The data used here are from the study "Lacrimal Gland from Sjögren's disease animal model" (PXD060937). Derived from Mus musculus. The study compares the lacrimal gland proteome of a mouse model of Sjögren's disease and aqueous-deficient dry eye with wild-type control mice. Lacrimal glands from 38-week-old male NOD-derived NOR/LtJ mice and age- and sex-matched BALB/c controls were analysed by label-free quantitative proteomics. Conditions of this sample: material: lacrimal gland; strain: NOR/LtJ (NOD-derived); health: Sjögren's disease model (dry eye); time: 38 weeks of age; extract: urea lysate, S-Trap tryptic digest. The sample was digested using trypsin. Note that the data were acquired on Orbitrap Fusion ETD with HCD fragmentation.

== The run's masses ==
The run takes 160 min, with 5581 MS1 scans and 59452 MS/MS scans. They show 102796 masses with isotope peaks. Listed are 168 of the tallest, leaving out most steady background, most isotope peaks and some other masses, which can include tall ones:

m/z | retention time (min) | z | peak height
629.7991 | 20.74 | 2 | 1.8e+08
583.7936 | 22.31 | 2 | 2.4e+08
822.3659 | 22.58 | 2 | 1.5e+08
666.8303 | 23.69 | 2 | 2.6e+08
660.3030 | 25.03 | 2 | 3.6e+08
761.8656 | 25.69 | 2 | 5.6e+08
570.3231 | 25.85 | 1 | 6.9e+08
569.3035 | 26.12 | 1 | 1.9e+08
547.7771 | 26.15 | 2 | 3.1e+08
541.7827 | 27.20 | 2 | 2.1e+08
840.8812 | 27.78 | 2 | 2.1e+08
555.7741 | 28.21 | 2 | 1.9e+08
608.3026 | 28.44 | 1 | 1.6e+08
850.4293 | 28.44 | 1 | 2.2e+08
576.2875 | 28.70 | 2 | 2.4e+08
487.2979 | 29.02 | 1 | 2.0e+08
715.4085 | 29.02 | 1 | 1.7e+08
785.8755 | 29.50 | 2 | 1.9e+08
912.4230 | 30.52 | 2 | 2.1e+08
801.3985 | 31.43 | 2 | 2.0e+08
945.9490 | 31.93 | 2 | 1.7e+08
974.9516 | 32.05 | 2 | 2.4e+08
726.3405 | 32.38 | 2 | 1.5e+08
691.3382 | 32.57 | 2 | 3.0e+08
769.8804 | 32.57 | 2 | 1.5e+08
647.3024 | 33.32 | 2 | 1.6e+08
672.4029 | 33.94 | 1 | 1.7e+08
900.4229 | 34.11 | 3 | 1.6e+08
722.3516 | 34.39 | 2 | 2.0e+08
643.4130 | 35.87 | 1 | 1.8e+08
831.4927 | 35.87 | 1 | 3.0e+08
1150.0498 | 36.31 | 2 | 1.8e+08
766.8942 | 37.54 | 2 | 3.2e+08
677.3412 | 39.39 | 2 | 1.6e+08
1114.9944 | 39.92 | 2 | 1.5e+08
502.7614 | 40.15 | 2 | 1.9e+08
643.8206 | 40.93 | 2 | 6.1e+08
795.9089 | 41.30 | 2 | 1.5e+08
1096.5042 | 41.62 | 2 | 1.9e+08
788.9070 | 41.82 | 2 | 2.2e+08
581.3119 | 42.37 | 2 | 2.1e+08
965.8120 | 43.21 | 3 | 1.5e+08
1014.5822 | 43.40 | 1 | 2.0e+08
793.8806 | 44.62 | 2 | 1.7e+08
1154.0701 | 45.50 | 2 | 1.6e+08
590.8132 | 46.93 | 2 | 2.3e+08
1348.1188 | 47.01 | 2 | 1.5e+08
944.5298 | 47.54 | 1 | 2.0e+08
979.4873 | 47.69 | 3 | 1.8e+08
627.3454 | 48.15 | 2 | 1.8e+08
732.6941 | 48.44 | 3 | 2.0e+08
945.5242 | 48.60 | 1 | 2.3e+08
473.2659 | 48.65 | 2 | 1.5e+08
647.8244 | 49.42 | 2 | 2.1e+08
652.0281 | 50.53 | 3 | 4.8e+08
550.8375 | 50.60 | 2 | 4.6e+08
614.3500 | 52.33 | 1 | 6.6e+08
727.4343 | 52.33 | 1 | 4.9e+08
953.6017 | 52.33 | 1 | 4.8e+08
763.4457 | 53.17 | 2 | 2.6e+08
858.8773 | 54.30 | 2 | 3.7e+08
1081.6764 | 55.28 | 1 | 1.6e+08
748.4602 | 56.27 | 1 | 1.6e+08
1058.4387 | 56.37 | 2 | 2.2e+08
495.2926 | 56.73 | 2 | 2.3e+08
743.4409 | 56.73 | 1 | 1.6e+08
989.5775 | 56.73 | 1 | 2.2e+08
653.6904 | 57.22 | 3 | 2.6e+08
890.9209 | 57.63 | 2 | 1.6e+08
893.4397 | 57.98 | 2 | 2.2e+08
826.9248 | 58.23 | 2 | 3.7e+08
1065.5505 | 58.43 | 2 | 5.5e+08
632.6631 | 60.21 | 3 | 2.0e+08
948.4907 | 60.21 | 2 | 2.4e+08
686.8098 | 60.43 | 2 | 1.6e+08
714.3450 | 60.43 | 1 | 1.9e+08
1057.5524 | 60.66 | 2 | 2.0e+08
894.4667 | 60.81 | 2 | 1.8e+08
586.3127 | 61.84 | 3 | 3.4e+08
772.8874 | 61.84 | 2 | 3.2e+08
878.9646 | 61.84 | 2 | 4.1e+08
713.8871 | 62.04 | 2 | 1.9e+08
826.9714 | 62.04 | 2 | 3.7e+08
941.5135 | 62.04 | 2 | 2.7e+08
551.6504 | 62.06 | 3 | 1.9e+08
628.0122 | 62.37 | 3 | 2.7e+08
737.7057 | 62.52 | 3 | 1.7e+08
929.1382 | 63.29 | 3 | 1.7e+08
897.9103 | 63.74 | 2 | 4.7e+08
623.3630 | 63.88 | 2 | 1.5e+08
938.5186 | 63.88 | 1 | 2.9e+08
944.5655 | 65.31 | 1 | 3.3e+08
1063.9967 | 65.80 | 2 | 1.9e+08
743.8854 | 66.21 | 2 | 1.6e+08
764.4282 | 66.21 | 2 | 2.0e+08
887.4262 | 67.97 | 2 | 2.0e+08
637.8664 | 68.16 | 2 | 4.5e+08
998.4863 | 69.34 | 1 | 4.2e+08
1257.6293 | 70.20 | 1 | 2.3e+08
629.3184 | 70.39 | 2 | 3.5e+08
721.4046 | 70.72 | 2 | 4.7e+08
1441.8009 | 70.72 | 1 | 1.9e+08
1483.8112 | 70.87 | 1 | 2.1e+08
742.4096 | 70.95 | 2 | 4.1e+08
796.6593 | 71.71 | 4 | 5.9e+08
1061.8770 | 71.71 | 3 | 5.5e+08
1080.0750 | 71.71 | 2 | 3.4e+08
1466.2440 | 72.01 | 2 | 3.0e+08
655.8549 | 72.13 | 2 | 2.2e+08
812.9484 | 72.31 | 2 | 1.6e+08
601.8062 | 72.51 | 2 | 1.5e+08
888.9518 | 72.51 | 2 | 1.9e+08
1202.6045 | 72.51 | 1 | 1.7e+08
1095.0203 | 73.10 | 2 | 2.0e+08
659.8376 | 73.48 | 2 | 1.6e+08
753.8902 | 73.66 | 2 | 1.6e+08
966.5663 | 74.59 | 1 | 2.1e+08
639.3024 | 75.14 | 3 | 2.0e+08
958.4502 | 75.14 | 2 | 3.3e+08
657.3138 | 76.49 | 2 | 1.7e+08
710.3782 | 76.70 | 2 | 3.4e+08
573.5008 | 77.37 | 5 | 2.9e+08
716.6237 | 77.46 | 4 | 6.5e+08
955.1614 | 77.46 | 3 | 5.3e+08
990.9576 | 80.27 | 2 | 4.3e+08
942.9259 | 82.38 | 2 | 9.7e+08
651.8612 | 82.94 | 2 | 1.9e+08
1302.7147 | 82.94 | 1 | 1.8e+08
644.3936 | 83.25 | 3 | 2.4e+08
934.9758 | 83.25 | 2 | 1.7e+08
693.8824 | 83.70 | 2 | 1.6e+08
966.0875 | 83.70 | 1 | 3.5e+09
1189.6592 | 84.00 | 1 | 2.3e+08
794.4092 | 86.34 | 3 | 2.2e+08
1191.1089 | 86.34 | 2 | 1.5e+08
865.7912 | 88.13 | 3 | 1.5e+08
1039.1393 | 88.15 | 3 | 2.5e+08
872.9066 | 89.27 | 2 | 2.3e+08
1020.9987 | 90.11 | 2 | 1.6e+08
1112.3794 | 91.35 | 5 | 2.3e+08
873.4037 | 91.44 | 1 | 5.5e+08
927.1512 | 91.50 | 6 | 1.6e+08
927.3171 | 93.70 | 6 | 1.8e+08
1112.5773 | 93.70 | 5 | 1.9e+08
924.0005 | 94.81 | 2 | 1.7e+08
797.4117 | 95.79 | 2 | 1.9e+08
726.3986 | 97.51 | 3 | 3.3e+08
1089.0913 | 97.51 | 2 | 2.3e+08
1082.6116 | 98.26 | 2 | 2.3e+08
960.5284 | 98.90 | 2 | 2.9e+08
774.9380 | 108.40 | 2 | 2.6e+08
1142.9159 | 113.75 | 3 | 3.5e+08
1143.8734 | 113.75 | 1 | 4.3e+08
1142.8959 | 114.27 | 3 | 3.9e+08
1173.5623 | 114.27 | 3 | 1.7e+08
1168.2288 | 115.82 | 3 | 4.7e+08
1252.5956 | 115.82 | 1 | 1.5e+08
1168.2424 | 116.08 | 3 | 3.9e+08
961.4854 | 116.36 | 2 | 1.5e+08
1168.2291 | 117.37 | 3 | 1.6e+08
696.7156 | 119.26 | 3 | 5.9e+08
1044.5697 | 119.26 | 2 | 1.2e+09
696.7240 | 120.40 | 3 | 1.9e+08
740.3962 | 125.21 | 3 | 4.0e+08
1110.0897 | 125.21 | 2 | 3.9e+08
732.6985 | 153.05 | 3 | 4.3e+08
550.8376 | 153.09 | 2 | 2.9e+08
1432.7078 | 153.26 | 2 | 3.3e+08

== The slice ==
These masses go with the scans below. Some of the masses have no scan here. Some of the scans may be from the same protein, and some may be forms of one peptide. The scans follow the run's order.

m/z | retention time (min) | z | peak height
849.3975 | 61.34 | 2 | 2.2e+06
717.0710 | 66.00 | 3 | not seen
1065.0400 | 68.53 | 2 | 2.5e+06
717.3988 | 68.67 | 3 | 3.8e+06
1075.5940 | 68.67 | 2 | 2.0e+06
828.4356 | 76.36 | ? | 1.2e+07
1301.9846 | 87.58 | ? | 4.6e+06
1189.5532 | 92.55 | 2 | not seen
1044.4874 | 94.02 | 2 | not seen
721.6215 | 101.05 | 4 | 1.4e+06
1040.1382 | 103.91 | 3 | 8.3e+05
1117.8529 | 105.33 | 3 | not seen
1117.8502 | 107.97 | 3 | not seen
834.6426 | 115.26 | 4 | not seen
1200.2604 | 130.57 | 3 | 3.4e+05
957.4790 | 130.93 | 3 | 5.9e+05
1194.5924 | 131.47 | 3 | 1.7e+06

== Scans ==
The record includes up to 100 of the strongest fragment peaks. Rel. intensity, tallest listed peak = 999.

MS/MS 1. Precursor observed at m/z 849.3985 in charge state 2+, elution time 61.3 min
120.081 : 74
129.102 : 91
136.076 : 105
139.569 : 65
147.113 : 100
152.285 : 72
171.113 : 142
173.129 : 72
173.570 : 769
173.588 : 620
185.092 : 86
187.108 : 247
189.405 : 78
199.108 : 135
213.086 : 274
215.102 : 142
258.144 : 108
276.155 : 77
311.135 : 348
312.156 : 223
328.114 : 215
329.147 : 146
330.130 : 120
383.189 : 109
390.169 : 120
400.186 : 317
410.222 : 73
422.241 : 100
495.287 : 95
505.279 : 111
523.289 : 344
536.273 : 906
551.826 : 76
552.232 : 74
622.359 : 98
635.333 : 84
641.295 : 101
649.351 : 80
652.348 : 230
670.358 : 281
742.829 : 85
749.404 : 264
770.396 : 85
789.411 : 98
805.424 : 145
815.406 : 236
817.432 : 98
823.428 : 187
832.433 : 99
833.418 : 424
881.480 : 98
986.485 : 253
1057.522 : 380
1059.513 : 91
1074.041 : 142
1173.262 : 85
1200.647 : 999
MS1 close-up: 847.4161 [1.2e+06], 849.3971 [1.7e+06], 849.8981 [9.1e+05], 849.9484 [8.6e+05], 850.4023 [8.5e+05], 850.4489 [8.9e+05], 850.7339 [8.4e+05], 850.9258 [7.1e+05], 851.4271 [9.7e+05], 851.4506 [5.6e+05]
Marked peaks: 147.113 y1 +K, 276.155 y2 +E, 536.273 y4 +PY, 649.351 y5 +I, 823.428 y7 +SS, 986.485 y8 +Y, 1057.522 y9 +A, 215.102 b2 +DV, 330.130 b3 +D, 129.102 y1-18, 258.144 y2-18, 187.108 a2, 312.156 internal VDP, 328.114 internal DPD, 390.169 internal PYE, 136.076 Imm-Y
Peptide candidates:
  DVDPDVAYSSIPYEK (confidence 99%)
Apparently also in the isolation window: EAQAVPATLQELEATK [z=2] - 329.147 b3, 400.186 b4, 881.480 b9, 1200.647 y11

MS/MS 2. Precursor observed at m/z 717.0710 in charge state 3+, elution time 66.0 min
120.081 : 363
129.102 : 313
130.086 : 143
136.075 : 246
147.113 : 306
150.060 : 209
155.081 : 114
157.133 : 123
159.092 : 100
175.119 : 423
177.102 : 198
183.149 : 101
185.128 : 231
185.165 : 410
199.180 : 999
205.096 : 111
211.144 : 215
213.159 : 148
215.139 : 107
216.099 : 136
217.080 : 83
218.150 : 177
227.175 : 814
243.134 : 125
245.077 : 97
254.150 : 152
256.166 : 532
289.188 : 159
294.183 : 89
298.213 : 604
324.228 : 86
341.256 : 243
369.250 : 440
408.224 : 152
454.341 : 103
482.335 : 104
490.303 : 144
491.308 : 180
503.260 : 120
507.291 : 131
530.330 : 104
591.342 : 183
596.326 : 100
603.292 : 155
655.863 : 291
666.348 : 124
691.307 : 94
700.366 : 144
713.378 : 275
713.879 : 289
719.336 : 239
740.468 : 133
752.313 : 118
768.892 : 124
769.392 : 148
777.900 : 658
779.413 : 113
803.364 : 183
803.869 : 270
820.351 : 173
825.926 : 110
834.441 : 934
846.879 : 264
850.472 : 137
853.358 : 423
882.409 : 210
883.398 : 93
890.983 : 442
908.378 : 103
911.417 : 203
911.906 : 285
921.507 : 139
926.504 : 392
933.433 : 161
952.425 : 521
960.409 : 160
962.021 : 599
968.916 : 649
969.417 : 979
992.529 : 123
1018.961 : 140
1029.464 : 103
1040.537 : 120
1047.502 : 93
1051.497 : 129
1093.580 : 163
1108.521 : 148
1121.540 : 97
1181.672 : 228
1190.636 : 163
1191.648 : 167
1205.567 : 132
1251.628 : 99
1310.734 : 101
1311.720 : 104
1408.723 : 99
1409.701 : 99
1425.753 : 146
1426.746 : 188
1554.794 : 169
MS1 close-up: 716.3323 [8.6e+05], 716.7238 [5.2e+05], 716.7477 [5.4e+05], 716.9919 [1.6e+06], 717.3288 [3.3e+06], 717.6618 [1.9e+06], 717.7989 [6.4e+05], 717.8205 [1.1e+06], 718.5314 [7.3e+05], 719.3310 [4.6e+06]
Marked peaks: 147.113 y1 +K, 218.150 y2 +A, 289.188 y3 +A, 530.330 y5 +LQ, 740.468 y7 +PL, 1181.672 y12, 591.342 y12^2, 655.863 y13^2 +E, 1425.753 y14 +D, 713.378 y14^2, 1554.794 y15 +E, 777.900 y15^2, 834.441 y16^2 +L, 890.983 y17^2 +L, 926.504 y18^2 +A, 962.021 y19^2 +A, 227.175 b2 +LL, 298.213 b3 +A, 369.250 b4 +A, 482.335 b5 +L, 129.102 y1-18, 130.086 y1-17, 1408.723 y14-17, 768.892 y15-18^2, 769.392 y15-17^2, 825.926 y16-17^2, 199.180 a2, 341.256 a4, 454.341 a5, 256.166 internal LAA, 324.228 internal PLL, 713.879 y14^2 13C, 1426.746 y14 13C
Peptide candidates:
  LLAALLEDEGGNGRPLLQAAK (confidence 99%)

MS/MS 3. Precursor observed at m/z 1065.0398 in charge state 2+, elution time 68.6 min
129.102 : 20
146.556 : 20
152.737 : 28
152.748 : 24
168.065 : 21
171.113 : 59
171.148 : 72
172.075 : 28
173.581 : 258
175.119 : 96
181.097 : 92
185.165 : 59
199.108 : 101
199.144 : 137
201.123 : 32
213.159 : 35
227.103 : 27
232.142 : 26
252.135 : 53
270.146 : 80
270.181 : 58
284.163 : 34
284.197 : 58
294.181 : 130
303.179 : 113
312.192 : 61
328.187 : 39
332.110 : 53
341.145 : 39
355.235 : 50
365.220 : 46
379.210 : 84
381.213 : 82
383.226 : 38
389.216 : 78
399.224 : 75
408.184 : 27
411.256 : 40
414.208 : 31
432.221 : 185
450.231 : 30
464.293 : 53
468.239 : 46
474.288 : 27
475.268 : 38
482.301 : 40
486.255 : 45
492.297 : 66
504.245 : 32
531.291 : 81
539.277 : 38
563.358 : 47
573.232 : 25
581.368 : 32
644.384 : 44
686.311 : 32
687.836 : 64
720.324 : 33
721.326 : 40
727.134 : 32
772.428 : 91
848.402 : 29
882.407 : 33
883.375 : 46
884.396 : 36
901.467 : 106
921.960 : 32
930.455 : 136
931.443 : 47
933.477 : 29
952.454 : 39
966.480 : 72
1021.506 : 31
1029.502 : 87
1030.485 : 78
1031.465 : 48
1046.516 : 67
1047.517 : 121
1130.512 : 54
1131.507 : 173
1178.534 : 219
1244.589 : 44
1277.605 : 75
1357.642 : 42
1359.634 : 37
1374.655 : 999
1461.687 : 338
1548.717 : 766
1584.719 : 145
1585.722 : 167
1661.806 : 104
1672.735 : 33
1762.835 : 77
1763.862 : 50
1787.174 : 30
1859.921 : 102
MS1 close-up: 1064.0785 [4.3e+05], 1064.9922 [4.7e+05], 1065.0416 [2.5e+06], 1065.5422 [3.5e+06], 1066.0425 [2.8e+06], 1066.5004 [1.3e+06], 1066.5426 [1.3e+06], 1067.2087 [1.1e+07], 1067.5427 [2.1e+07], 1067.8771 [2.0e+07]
Marked peaks: 175.119 y1 +R, 232.142 y2 +G, 303.179 y3 +A, 432.221 y4 +E, 531.291 y5 +V, 644.384 y6 +L, 772.428 y7 +Q, 901.467 y8 +E, 1178.534 y10 +C(+45.99)Q, 1277.605 y11 +V, 1374.655 y12 +P, 687.836 y12^2, 1461.687 y13 +S, 1548.717 y14 +S, 1661.806 y15 +I, 1762.835 y16 +T, 1859.921 y17 +P, 930.455 y17^2, 199.144 b2 +VV, 270.181 b3 +A, 581.368 b6 +PTI, 1357.642 b13, 414.208 y4-18, 563.358 b6-18, 171.148 a2, 171.113 internal VA, 181.097 internal PT-18, 185.165 internal LV-28, 199.108 internal PT, 201.123 internal IS, 213.159 internal LV, 252.135 internal APT-18, 270.146 internal APT, 284.163 internal SPV, 294.181 internal PTI-18, 312.192 internal PTI, 399.224 internal PTIS, 486.255 internal PTISS
Peptide candidates:
  VVAPTISSPVC(+45.99)QEQLVEAGR (confidence 99%)

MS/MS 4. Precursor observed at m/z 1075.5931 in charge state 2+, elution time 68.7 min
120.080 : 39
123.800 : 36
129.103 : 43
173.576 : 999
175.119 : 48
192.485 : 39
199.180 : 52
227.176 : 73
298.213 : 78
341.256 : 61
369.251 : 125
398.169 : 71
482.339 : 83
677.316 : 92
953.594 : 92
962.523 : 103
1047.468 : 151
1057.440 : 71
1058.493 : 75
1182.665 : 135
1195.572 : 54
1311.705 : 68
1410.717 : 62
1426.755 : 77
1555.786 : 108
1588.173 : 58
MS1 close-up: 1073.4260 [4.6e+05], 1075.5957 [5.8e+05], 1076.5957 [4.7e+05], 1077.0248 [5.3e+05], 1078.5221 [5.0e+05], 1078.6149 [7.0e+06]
Against scan 2, this peptide measures about 0.98 Da heavier. Shared peaks include scan 2's b2, b3, b4 and b5. Moved by the same mass, divided by the ion's charge: scan 2's y12 to 1182.665, y14 to 1426.755, y15 to 1555.786, y19^2 to 962.523.
Marked peaks: 953.594 y9, 1182.665 y12 +GGN(+0.98), 1311.705 y13 +E, 1426.755 y14 +D, 1555.786 y15 +E, 962.523 y19^2, 227.176 b2 +LL, 298.213 b3 +A, 369.251 b4 +A, 482.339 b5 +L, 1410.717 b14, 129.103 y1-18, 199.180 a2, 341.256 a4
Peptide candidates:
  LLAALLEDEGGN(+0.98)GRPLLQAAK (confidence 95%)

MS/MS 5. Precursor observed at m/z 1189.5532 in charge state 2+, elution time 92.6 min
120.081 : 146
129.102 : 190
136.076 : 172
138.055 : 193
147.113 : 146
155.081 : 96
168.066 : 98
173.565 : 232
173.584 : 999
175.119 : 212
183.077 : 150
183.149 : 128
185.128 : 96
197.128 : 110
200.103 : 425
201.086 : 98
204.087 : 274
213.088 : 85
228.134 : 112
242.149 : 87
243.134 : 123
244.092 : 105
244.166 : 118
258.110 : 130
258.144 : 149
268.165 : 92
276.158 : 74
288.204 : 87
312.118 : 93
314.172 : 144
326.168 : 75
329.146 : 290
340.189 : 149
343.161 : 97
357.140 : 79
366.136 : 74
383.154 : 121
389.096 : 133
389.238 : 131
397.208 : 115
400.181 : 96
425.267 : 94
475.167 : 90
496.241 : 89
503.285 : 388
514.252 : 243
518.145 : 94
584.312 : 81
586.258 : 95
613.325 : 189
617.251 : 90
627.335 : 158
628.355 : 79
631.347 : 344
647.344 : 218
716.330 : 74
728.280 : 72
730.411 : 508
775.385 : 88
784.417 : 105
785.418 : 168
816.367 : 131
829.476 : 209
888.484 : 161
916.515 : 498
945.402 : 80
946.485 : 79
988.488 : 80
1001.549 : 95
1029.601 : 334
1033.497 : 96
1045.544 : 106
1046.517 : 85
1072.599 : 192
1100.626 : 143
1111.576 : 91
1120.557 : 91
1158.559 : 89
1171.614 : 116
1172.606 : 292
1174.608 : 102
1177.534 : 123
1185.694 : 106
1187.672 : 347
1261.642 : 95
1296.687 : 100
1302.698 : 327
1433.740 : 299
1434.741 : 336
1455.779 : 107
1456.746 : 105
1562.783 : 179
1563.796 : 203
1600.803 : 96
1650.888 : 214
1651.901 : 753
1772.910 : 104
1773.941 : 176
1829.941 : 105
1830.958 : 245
Marked peaks: 147.113 y1 +K, 276.158 y2 +E, 389.238 y3 +L, 503.285 y4 +N, 631.347 y5 +Q, 730.411 y6 +V, 829.476 y7 +V, 916.515 y8 +S, 1029.601 y9 +L, 1100.626 y10 +A, 1187.672 y11 +S, 1302.698 y12 +D, 1433.740 y13 +M, 1562.783 y14 +E, 1772.910 y16 +PL, 1829.941 y17 +G, 200.103 b2 +AQ, 329.146 b3 +E, 400.181 b4 +A, 129.102 y1-18, 258.144 y2-18, 613.325 y5-18, 183.077 b2-17, 312.118 b3-17, 383.154 b4-17, 268.165 internal GPL, 340.189 internal PLE, 397.208 internal GPLE, 586.258 internal PLEMD, 1434.741 y13 13C, 1563.796 y14 13C
Peptide candidates:
  AQEAC(+45.99)GPLEMDSALSVVQNLEK (confidence 99%)

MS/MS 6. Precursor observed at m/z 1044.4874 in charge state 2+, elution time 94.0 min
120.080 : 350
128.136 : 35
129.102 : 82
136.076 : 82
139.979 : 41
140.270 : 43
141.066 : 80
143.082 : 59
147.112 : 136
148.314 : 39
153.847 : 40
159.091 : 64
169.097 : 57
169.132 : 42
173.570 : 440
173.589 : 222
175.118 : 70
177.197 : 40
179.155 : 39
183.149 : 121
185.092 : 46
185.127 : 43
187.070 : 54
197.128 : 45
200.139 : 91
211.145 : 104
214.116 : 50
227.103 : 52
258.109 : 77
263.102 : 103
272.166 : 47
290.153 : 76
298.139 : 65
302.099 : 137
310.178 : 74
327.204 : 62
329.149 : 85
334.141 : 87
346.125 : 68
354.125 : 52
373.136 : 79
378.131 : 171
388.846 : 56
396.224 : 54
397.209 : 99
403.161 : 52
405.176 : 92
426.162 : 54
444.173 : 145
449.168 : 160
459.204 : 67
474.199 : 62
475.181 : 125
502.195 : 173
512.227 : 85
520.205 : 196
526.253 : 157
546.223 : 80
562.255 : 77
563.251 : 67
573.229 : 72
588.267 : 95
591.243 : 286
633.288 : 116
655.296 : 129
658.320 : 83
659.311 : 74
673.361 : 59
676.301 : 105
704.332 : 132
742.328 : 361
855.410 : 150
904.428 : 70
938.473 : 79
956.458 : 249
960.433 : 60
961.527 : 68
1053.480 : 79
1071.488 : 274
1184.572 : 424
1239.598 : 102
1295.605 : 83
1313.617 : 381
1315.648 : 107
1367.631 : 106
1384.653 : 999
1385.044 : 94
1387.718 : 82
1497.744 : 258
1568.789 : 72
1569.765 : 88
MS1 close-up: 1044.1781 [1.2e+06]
Marked peaks: 147.112 y1 +K, 310.178 y2 +Y, 397.209 y3 +S, 526.253 y4 +E, 655.296 y5 +E, 742.328 y6 +S, 855.410 y7 +L, 956.458 y8 +T, 1071.488 y9 +D, 1184.572 y10 +L, 1313.617 y11 +E, 1384.653 y12 +A, 1497.744 y13 +I, 1568.789 y14 +A, 143.082 b2 +AA, 290.153 b3 +F, 405.176 b4 +D, 520.205 b5 +D, 591.243 b6 +A, 704.332 b7 +I, 129.102 y1-18, 1053.480 y9-18, 1295.605 y11-18, 1367.631 y12-17, 502.195 b5-18, 573.229 b6-18, 563.251 a6, 185.127 internal AI, 187.070 internal DA, 263.102 internal FD, 302.099 internal DDA, 334.141 internal AFD, 346.125 internal SEE, 378.131 internal FDD, 449.168 internal AFDD, 120.080 Imm-F, 136.076 Imm-Y
Peptide candidates:
  AAFDDAIAELDTLSEESYK (confidence 99%)

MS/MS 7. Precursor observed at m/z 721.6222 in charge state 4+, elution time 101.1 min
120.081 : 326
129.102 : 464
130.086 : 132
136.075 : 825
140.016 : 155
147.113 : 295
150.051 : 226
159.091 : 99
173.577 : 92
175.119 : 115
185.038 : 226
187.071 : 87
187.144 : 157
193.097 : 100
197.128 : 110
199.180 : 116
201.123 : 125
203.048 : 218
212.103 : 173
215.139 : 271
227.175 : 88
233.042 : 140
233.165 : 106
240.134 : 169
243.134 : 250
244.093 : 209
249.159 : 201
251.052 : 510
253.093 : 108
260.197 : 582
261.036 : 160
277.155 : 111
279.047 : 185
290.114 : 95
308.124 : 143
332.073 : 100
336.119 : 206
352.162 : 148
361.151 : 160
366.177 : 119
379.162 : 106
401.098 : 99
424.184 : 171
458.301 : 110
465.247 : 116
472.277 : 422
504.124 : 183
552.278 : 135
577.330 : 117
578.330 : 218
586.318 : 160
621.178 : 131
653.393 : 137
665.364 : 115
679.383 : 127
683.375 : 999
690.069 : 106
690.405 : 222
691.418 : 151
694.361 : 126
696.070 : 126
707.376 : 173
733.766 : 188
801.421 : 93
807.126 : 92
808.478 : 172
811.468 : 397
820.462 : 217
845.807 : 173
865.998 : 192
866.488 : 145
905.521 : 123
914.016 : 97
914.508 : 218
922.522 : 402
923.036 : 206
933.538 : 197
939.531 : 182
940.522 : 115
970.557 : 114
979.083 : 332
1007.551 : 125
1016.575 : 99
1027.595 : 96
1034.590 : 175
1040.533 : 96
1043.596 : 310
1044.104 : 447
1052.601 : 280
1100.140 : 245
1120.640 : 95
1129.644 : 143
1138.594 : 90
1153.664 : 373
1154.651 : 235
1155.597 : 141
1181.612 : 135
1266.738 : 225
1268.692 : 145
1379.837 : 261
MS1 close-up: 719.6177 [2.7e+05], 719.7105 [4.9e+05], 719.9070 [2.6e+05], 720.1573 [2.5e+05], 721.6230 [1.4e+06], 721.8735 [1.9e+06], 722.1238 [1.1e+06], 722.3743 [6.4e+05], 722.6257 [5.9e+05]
Marked peaks: 147.113 y1 +K, 260.197 y2 +L, 472.277 y4 +PD, 586.318 y5 +N, 683.375 y6 +P, 811.468 y7 +K, 939.531 y8 +Q, 1052.601 y9 +L, 1153.664 y10 +T, 577.330 y10^2, 1266.738 y11 +L, 1379.837 y12 +L, 690.405 y12^2, 808.478 y14^2 +HV, 865.998 y15^2 +D, 922.522 y16^2 +L, 979.083 y17^2 +L, 1043.596 y18^2 +E, 696.070 y18^3, 1100.140 y19^2 +L, 733.766 y19^3, 807.126 y21^3 +GY, 279.047 b2 +EC(+45.99), 129.102 y1-18, 130.086 y1-17, 665.364 y6-18, 1034.590 y9-18, 914.016 y16-17^2, 970.557 y17-17^2, 261.036 b2-18, 332.073 b3-18, 504.124 b5-18, 251.052 a2, 187.071 internal AN(+0.98), 187.144 internal LT-28, 197.128 internal LT-18, 199.180 internal LL-28, 212.103 internal PN, 215.139 internal LT, 227.175 internal LL, 243.134 internal LE, 244.093 internal AN(+0.98)G, 249.159 internal YL-28, 253.093 internal DH, 277.155 internal YL, 336.119 internal N(+0.98)GY, 352.162 internal DHV, 366.177 internal LDH, 424.184 internal PNPD, 465.247 internal LDHV, 136.075 Imm-Y, 1044.104 y18^2 13C
Peptide candidates:
  EC(+45.99)AN(+0.98)GYLELLDHVLLTLQKPNPDLK (confidence 85%)

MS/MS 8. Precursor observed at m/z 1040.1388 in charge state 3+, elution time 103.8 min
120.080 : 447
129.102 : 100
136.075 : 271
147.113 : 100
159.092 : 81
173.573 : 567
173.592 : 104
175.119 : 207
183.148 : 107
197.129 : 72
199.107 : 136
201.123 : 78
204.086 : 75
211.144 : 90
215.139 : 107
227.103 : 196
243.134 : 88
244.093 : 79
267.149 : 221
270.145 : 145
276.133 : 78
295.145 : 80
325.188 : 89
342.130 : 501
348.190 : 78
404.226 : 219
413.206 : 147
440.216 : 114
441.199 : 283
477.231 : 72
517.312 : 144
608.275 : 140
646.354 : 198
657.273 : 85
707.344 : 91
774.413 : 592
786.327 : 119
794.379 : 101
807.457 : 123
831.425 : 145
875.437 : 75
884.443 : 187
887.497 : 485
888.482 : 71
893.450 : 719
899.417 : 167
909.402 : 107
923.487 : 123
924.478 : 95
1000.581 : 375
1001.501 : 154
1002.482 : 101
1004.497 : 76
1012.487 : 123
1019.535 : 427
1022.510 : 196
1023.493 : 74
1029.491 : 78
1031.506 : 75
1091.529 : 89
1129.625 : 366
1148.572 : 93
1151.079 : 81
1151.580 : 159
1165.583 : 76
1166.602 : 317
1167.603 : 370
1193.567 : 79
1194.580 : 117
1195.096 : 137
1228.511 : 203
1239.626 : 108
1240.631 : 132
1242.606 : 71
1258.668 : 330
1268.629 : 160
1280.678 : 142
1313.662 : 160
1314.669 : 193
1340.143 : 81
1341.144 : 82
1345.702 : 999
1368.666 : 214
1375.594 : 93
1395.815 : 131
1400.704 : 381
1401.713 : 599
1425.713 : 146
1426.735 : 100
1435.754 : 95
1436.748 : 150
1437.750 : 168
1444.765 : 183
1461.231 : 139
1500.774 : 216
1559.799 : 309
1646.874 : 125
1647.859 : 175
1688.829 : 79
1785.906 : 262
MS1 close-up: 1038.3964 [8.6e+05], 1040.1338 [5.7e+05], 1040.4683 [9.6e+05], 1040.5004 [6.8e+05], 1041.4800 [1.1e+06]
Marked peaks: 147.113 y1 +K, 348.190 y3 +NS, 477.231 y4 +E, 608.275 y5 +M, 707.344 y6 +V, 794.379 y7 +S, 909.402 y8 +D, 1228.511 y11 +GC(+45.99)L, 1375.594 y12 +F, 243.134 b2 +EL, 923.487 b8, 129.102 y1-18, 1004.497 y9-18, 215.139 a2, 120.080 Imm-F, 136.075 Imm-Y
Peptide candidates:
  ELLENPVQPINDMSYFGC(+45.99)LDSVMENSK (confidence 90%)

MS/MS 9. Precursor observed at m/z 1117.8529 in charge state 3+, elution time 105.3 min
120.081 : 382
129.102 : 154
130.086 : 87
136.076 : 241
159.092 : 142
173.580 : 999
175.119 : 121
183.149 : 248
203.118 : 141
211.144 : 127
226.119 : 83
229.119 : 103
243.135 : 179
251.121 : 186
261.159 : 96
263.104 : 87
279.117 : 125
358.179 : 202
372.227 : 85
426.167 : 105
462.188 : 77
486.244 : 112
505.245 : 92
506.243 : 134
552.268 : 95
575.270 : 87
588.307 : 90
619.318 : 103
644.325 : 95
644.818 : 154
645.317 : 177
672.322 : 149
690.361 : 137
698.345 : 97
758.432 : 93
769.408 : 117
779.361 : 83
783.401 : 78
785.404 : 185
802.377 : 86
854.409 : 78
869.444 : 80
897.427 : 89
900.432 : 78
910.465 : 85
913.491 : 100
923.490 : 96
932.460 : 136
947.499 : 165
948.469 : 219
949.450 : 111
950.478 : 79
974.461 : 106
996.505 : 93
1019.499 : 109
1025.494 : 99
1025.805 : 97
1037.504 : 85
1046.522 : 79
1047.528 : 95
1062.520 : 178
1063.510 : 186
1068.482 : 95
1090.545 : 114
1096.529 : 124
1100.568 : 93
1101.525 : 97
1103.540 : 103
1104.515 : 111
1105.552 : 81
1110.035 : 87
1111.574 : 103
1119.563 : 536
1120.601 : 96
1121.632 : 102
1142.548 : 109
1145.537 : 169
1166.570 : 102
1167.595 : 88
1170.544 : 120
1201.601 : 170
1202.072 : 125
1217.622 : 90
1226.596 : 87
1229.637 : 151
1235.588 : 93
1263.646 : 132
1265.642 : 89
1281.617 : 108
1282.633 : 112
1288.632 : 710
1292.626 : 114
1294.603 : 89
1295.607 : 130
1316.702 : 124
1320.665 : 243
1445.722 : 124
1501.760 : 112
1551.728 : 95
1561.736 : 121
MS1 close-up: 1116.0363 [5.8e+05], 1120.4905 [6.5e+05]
Marked peaks: 506.243 y4, 619.318 y5 +L, 690.361 y6 +A, 947.499 y8 +KE, 1062.520 y9 +D, 1288.632 y11 +PE, 644.818 y11^2, 1294.603 y21^2, 279.117 b2 +FM, 1063.510 b8, 1226.596 b9 +Y, 129.102 y1-18, 130.086 y1-17, 802.377 y7-17, 251.121 a2, 358.179 internal PIM(+15.99), 426.167 internal YFD, 672.322 internal PIM(+15.99)QW, 785.404 internal PIM(+15.99)QWL, 120.081 Imm-F, 136.076 Imm-Y, 159.092 Imm-W, 645.317 y11^2 13C
Peptide candidates:
  FMPIM(+15.99)QWLYFDALEC(+45.99)LPEDKEALTEEK (confidence 80%)
  FM(+15.99)PIMQWLYFDALEC(+45.99)LPEDKEALTEEK (confidence 10%)
Positional isomers that this scan does not fully resolve.

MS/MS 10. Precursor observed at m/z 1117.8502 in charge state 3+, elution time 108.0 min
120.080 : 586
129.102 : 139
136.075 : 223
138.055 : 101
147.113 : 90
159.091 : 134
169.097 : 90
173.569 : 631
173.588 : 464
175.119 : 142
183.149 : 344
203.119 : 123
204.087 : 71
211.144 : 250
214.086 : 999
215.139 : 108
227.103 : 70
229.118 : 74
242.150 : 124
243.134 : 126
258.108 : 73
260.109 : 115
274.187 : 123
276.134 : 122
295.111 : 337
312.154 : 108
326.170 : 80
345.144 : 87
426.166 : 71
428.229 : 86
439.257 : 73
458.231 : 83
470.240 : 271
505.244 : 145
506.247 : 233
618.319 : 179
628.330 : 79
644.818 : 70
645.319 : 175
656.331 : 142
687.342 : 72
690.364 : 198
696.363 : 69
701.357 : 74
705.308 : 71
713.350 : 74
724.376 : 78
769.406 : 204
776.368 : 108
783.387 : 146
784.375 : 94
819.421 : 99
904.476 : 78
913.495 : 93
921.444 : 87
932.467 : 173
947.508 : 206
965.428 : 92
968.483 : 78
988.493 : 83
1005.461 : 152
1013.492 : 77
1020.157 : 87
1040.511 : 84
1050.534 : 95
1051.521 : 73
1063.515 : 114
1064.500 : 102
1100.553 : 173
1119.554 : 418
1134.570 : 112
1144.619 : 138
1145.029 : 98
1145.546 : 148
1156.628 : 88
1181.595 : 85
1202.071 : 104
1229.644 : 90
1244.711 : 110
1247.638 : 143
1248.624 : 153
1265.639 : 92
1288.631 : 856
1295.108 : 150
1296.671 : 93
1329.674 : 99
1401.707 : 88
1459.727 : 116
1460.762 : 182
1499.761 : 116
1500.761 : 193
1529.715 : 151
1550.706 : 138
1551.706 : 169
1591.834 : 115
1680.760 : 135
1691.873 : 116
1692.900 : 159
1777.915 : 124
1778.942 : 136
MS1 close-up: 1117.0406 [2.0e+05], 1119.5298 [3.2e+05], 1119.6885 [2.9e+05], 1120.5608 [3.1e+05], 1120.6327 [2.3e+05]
Marked peaks: 147.113 y1 +K, 506.247 y4 +TEE, 690.364 y6 +AL, 819.421 y7 +E, 947.508 y8 +K, 1288.631 y11 +PED, 644.818 y11^2, 1401.707 y12 +L, 701.357 y12^2, 1550.706 y13 +C(+45.99), 1145.029 y19^2, 295.111 b2 +FM(+15.99), 505.244 b4 +PI, 1063.515 b8, 129.102 y1-18, 1529.715 b25-18^2, 426.166 internal YFD, 428.229 internal QWL, 470.240 internal PIMQ, 769.406 internal PIMQWL, 120.080 Imm-F, 136.075 Imm-Y, 159.091 Imm-W, 1551.706 y13 13C
Peptide candidates:
  FM(+15.99)PIMQWLYFDALEC(+45.99)LPEDKEALTEEK (confidence 90%)

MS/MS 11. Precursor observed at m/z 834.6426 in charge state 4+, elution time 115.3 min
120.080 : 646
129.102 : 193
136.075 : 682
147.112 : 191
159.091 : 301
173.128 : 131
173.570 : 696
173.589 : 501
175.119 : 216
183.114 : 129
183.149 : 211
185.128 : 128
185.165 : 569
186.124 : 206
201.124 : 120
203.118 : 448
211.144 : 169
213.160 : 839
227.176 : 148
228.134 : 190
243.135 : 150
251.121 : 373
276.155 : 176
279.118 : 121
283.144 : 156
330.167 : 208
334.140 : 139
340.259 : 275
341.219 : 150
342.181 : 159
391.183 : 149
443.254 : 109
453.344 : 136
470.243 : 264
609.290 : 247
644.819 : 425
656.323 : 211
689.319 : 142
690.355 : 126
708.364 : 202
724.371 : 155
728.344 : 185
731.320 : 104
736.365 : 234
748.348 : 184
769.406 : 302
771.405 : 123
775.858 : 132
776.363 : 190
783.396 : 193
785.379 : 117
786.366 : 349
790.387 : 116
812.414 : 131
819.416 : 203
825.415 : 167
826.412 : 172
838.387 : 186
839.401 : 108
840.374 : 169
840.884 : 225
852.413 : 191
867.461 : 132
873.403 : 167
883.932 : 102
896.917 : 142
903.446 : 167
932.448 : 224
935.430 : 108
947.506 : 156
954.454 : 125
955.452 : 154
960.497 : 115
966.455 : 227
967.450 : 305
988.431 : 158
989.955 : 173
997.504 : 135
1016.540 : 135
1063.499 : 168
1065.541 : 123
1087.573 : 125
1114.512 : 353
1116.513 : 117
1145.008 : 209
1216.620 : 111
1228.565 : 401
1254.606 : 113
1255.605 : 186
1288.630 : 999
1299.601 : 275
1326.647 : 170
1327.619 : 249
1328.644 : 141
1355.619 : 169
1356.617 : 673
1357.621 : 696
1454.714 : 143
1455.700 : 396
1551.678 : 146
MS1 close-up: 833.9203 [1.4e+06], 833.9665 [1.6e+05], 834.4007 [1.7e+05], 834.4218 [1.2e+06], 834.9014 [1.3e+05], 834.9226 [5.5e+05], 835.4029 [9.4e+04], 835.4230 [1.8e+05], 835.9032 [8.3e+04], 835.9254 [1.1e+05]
Relative to scan 10, the neutral mass is about 15.99 Da lighter. Recurring here: that scan's y1, y6, y7, y8, y11, y11^2 and y19^2. Moved by the same mass: scan 10's b2 to 279.118.
Marked peaks: 147.112 y1 +K, 276.155 y2 +E, 690.355 y6, 819.416 y7 +E, 947.506 y8 +K, 1288.630 y11 +PED, 644.819 y11^2, 775.858 y13^2 +C(+45.99)L, 840.374 y14^2 +E, 896.917 y15^2 +L, 932.448 y16^2 +A, 989.955 y17^2 +D, 1063.499 y18^2 +F, 1145.008 y19^2 +Y, 279.118 b2 +FM, 748.348 b6, 1357.621 b10, 129.102 y1-18, 731.320 b6-17, 251.121 a2, 334.140 internal FDA, 470.243 internal PIMQ, 656.323 internal PIMQW, 769.406 internal PIMQWL, 120.080 Imm-F, 136.075 Imm-Y, 159.091 Imm-W, 776.363 y13^2 13C, 840.884 y14^2 13C
Peptide candidates:
  FMPIMQWLYFDALEC(+45.99)LPEDKEALTEEK (confidence 99%)

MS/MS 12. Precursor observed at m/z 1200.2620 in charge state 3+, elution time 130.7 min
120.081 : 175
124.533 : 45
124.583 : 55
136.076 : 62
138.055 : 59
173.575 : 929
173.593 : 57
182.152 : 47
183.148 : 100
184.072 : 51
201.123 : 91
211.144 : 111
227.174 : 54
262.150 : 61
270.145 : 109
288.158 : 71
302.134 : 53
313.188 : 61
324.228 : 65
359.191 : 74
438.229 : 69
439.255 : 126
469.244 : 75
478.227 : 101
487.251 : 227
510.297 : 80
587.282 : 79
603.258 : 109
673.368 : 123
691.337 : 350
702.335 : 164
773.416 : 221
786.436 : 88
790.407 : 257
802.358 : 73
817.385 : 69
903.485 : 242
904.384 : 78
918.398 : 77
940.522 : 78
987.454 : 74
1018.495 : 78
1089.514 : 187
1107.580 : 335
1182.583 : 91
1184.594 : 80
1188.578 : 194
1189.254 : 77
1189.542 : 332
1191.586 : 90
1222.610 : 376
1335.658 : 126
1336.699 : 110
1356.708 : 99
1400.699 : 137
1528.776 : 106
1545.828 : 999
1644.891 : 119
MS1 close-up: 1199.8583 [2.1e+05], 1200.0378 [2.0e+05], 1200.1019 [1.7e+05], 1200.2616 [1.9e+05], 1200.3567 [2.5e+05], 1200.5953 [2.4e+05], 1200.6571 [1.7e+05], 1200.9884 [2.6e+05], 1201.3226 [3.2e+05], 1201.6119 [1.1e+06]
Marked peaks: 262.150 y2 +SR, 478.227 y4 +SE, 691.337 y6 +NV, 790.407 y7 +V, 903.485 y8 +L, 1107.580 y10 +GF, 1222.610 y11 +D, 1545.828 y14 +PLL, 773.416 y14^2, 1644.891 y15 +V, 288.158 b3 +SSL, 359.191 b4 +A, 487.251 b5 +Q, 1089.514 b10, 1188.578 b11 +V, 1528.776 y14-17, 270.145 b3-18, 469.244 b5-18, 183.148 internal PL-28, 201.123 internal SL, 211.144 internal PL, 227.174 internal LL, 302.134 internal VSD, 313.188 internal LAQ, 324.228 internal PLL, 439.255 internal PLLD, 702.335 internal PQMM(+15.99)VV, 120.081 Imm-F
Peptide candidates:
  SSLAQPQMM(+15.99)VVSDVADMFVPLLDGFLVNVSESR as its M+1 isotope (confidence 40%)
  SSLAQPQM(+15.99)MVVSDVADMFVPLLDGFLVNVSESR as its M+1 isotope (confidence 35%)
  SSLAQP(+15.99)QMMVVSDVADMFVPLLDGFLVNVSESR as its M+1 isotope (confidence 15%)
Positional isomers that this scan does not fully resolve.

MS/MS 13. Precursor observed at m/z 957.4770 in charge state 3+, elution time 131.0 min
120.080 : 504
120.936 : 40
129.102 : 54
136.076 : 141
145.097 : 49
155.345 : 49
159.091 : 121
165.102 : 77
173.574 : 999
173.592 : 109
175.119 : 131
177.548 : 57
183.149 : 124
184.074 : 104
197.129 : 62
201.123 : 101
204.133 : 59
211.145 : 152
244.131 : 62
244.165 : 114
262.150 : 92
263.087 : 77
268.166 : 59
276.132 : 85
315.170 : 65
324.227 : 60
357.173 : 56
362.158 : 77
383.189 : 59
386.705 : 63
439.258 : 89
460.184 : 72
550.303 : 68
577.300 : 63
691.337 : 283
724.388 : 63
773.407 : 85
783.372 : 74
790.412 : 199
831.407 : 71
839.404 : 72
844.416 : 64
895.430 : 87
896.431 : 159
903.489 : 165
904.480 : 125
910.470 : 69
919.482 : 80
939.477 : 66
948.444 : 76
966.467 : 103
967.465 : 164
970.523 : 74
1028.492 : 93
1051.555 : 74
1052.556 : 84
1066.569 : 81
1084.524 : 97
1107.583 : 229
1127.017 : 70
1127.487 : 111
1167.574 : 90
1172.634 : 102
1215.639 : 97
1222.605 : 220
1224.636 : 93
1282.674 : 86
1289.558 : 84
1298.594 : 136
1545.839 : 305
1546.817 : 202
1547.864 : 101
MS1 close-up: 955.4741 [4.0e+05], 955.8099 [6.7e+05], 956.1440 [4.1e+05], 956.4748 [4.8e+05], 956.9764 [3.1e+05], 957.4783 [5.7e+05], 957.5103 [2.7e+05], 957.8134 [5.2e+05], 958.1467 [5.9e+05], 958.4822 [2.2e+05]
Marked peaks: 175.119 y1 +R, 262.150 y2 +S, 577.300 y5 +VSE, 691.337 y6 +N, 790.412 y7 +V, 903.489 y8 +L, 1107.583 y10 +GF, 1222.605 y11 +D, 1545.839 y14 +PLL, 773.407 y14^2, 263.087 b2 +MM, 362.158 b3 +V, 386.705 y7-18^2, 324.227 internal PLL, 439.258 internal PLLD, 120.080 Imm-F
Peptide candidates:
  MMVVSDVADMFVPLLDGFLVNVSESR (confidence 90%)

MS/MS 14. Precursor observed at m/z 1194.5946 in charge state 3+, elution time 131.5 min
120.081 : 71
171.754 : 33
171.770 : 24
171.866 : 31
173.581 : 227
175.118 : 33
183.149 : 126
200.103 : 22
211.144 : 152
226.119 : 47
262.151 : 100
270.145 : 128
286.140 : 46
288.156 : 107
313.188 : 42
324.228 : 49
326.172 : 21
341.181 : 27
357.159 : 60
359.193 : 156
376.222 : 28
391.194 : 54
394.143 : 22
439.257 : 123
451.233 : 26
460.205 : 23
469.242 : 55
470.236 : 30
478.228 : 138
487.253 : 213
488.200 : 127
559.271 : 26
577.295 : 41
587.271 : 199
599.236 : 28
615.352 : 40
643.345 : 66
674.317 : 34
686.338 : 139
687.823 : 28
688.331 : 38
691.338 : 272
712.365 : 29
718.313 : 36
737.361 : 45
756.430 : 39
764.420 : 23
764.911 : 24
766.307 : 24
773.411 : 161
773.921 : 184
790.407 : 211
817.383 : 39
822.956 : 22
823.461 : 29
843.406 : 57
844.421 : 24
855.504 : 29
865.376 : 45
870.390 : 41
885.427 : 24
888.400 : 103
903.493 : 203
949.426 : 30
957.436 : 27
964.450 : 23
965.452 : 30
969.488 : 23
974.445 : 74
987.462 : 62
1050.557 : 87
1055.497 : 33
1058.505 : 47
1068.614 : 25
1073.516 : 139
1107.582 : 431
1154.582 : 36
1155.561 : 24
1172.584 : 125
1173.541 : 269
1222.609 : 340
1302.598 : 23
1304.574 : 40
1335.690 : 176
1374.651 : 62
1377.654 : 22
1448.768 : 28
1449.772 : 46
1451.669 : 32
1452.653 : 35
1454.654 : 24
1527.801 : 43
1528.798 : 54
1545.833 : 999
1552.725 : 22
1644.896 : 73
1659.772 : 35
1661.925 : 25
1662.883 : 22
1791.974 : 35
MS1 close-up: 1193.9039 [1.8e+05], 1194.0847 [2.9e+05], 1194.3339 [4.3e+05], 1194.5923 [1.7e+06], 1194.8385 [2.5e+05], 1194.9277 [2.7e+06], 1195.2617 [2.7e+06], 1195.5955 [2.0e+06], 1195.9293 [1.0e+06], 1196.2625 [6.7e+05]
Relative to scan 13, this peptide measures about 711.35 Da heavier. Recurring here: that scan's y2, y5, y6, y7, y8, y10, y11 and y14. Moved by the same mass: that scan's b2 to 974.445 (b9 here), b3 to 1073.516 (b10 here).
Marked peaks: 175.118 y1 +R, 262.151 y2 +S, 391.194 y3 +E, 478.228 y4 +S, 577.295 y5 +V, 691.338 y6 +N, 790.407 y7 +V, 903.493 y8 +L, 1050.557 y9 +F, 1107.582 y10 +G, 1222.609 y11 +D, 1335.690 y12 +L, 1448.768 y13 +L, 1545.833 y14 +P, 1644.896 y15 +V, 822.956 y15^2, 1791.974 y16 +F, 288.156 b3 +SSL, 359.193 b4 +A, 487.253 b5 +Q, 712.365 b7 +PQ, 843.406 b8 +M, 974.445 b9 +M, 1073.516 b10 +V, 1172.584 b11 +V, 1374.651 b13 +SD, 1659.772 b16 +VAD, 674.317 y6-17, 1528.798 y14-17, 764.420 y14-18^2, 764.911 y14-17^2, 270.145 b3-18, 341.181 b4-18, 469.242 b5-18, 1055.497 b10-18, 1154.582 b11-18, 1155.561 b11-17, 183.149 internal PL-28, 200.103 internal AQ, 211.144 internal PL, 226.119 internal QP, 286.140 internal DVA, 313.188 internal LAQ, 324.228 internal PLL, 357.159 internal PQM, 394.143 internal DMF, 439.257 internal PLLD, 488.200 internal PQMM, 587.271 internal PQMMV, 643.345 internal PLLDGF, 686.338 internal PQMMVV, 120.081 Imm-F, 823.461 y15^2 13C, 1449.772 y13 13C
Peptide candidates:
  SSLAQPQMMVVSDVADMFVPLLDGFLVNVSESR (confidence 99%)

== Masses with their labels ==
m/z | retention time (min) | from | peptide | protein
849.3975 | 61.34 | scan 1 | DVDPDVAYSSIPYEK | Lta4h
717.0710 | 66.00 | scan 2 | LLAALLEDEGGNGRPLLQAAK | Tln1
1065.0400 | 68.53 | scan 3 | VVAPTISSPVC(+45.99)QEQLVEAGR | Tln1
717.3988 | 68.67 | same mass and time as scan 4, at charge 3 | LLAALLEDEGGN(+0.98)GRPLLQAAK | Tln1
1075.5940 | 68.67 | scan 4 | LLAALLEDEGGN(+0.98)GRPLLQAAK | Tln1
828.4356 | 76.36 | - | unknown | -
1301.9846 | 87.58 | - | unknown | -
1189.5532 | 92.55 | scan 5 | AQEAC(+45.99)GPLEMDSALSVVQNLEK | Tln1
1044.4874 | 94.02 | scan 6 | AAFDDAIAELDTLSEESYK | Ywhae
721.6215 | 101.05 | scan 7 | EC(+45.99)AN(+0.98)GYLELLDHVLLTLQKPNPDLK | Tln1
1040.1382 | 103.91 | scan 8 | ELLENPVQPINDMSYFGC(+45.99)LDSVMENSK | Tln1
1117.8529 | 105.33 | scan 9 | FMPIM(+15.99)QWLYFDALEC(+45.99)LPEDKEALTEEK (site uncertain) | Uba1
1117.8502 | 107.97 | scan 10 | FM(+15.99)PIMQWLYFDALEC(+45.99)LPEDKEALTEEK | Uba1
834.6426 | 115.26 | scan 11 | FMPIMQWLYFDALEC(+45.99)LPEDKEALTEEK | Uba1
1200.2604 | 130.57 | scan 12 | SSLAQPQMM(+15.99)VVSDVADMFVPLLDGFLVNVSESR as its M+1 isotope (site uncertain) | Sec24c
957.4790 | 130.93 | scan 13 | MMVVSDVADMFVPLLDGFLVNVSESR | Sec24c
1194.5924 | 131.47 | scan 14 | SSLAQPQMMVVSDVADMFVPLLDGFLVNVSESR | Sec24c

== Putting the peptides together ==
- Scans 2, 3, 4, 5, 7 and 8: 5 peptides of Talin-1 (Tln1, P26039). These scans cover residues 593-613, 722-741, 1041-1062, 1375-1401 and 2242-2266 of its 2541 residues.
- Scans 12, 13 and 14: 2 peptides of SEC24 homolog C, COPII coat complex component (Sec24c, G3X972). These scans cover residues 565-597 of its 1096 residues.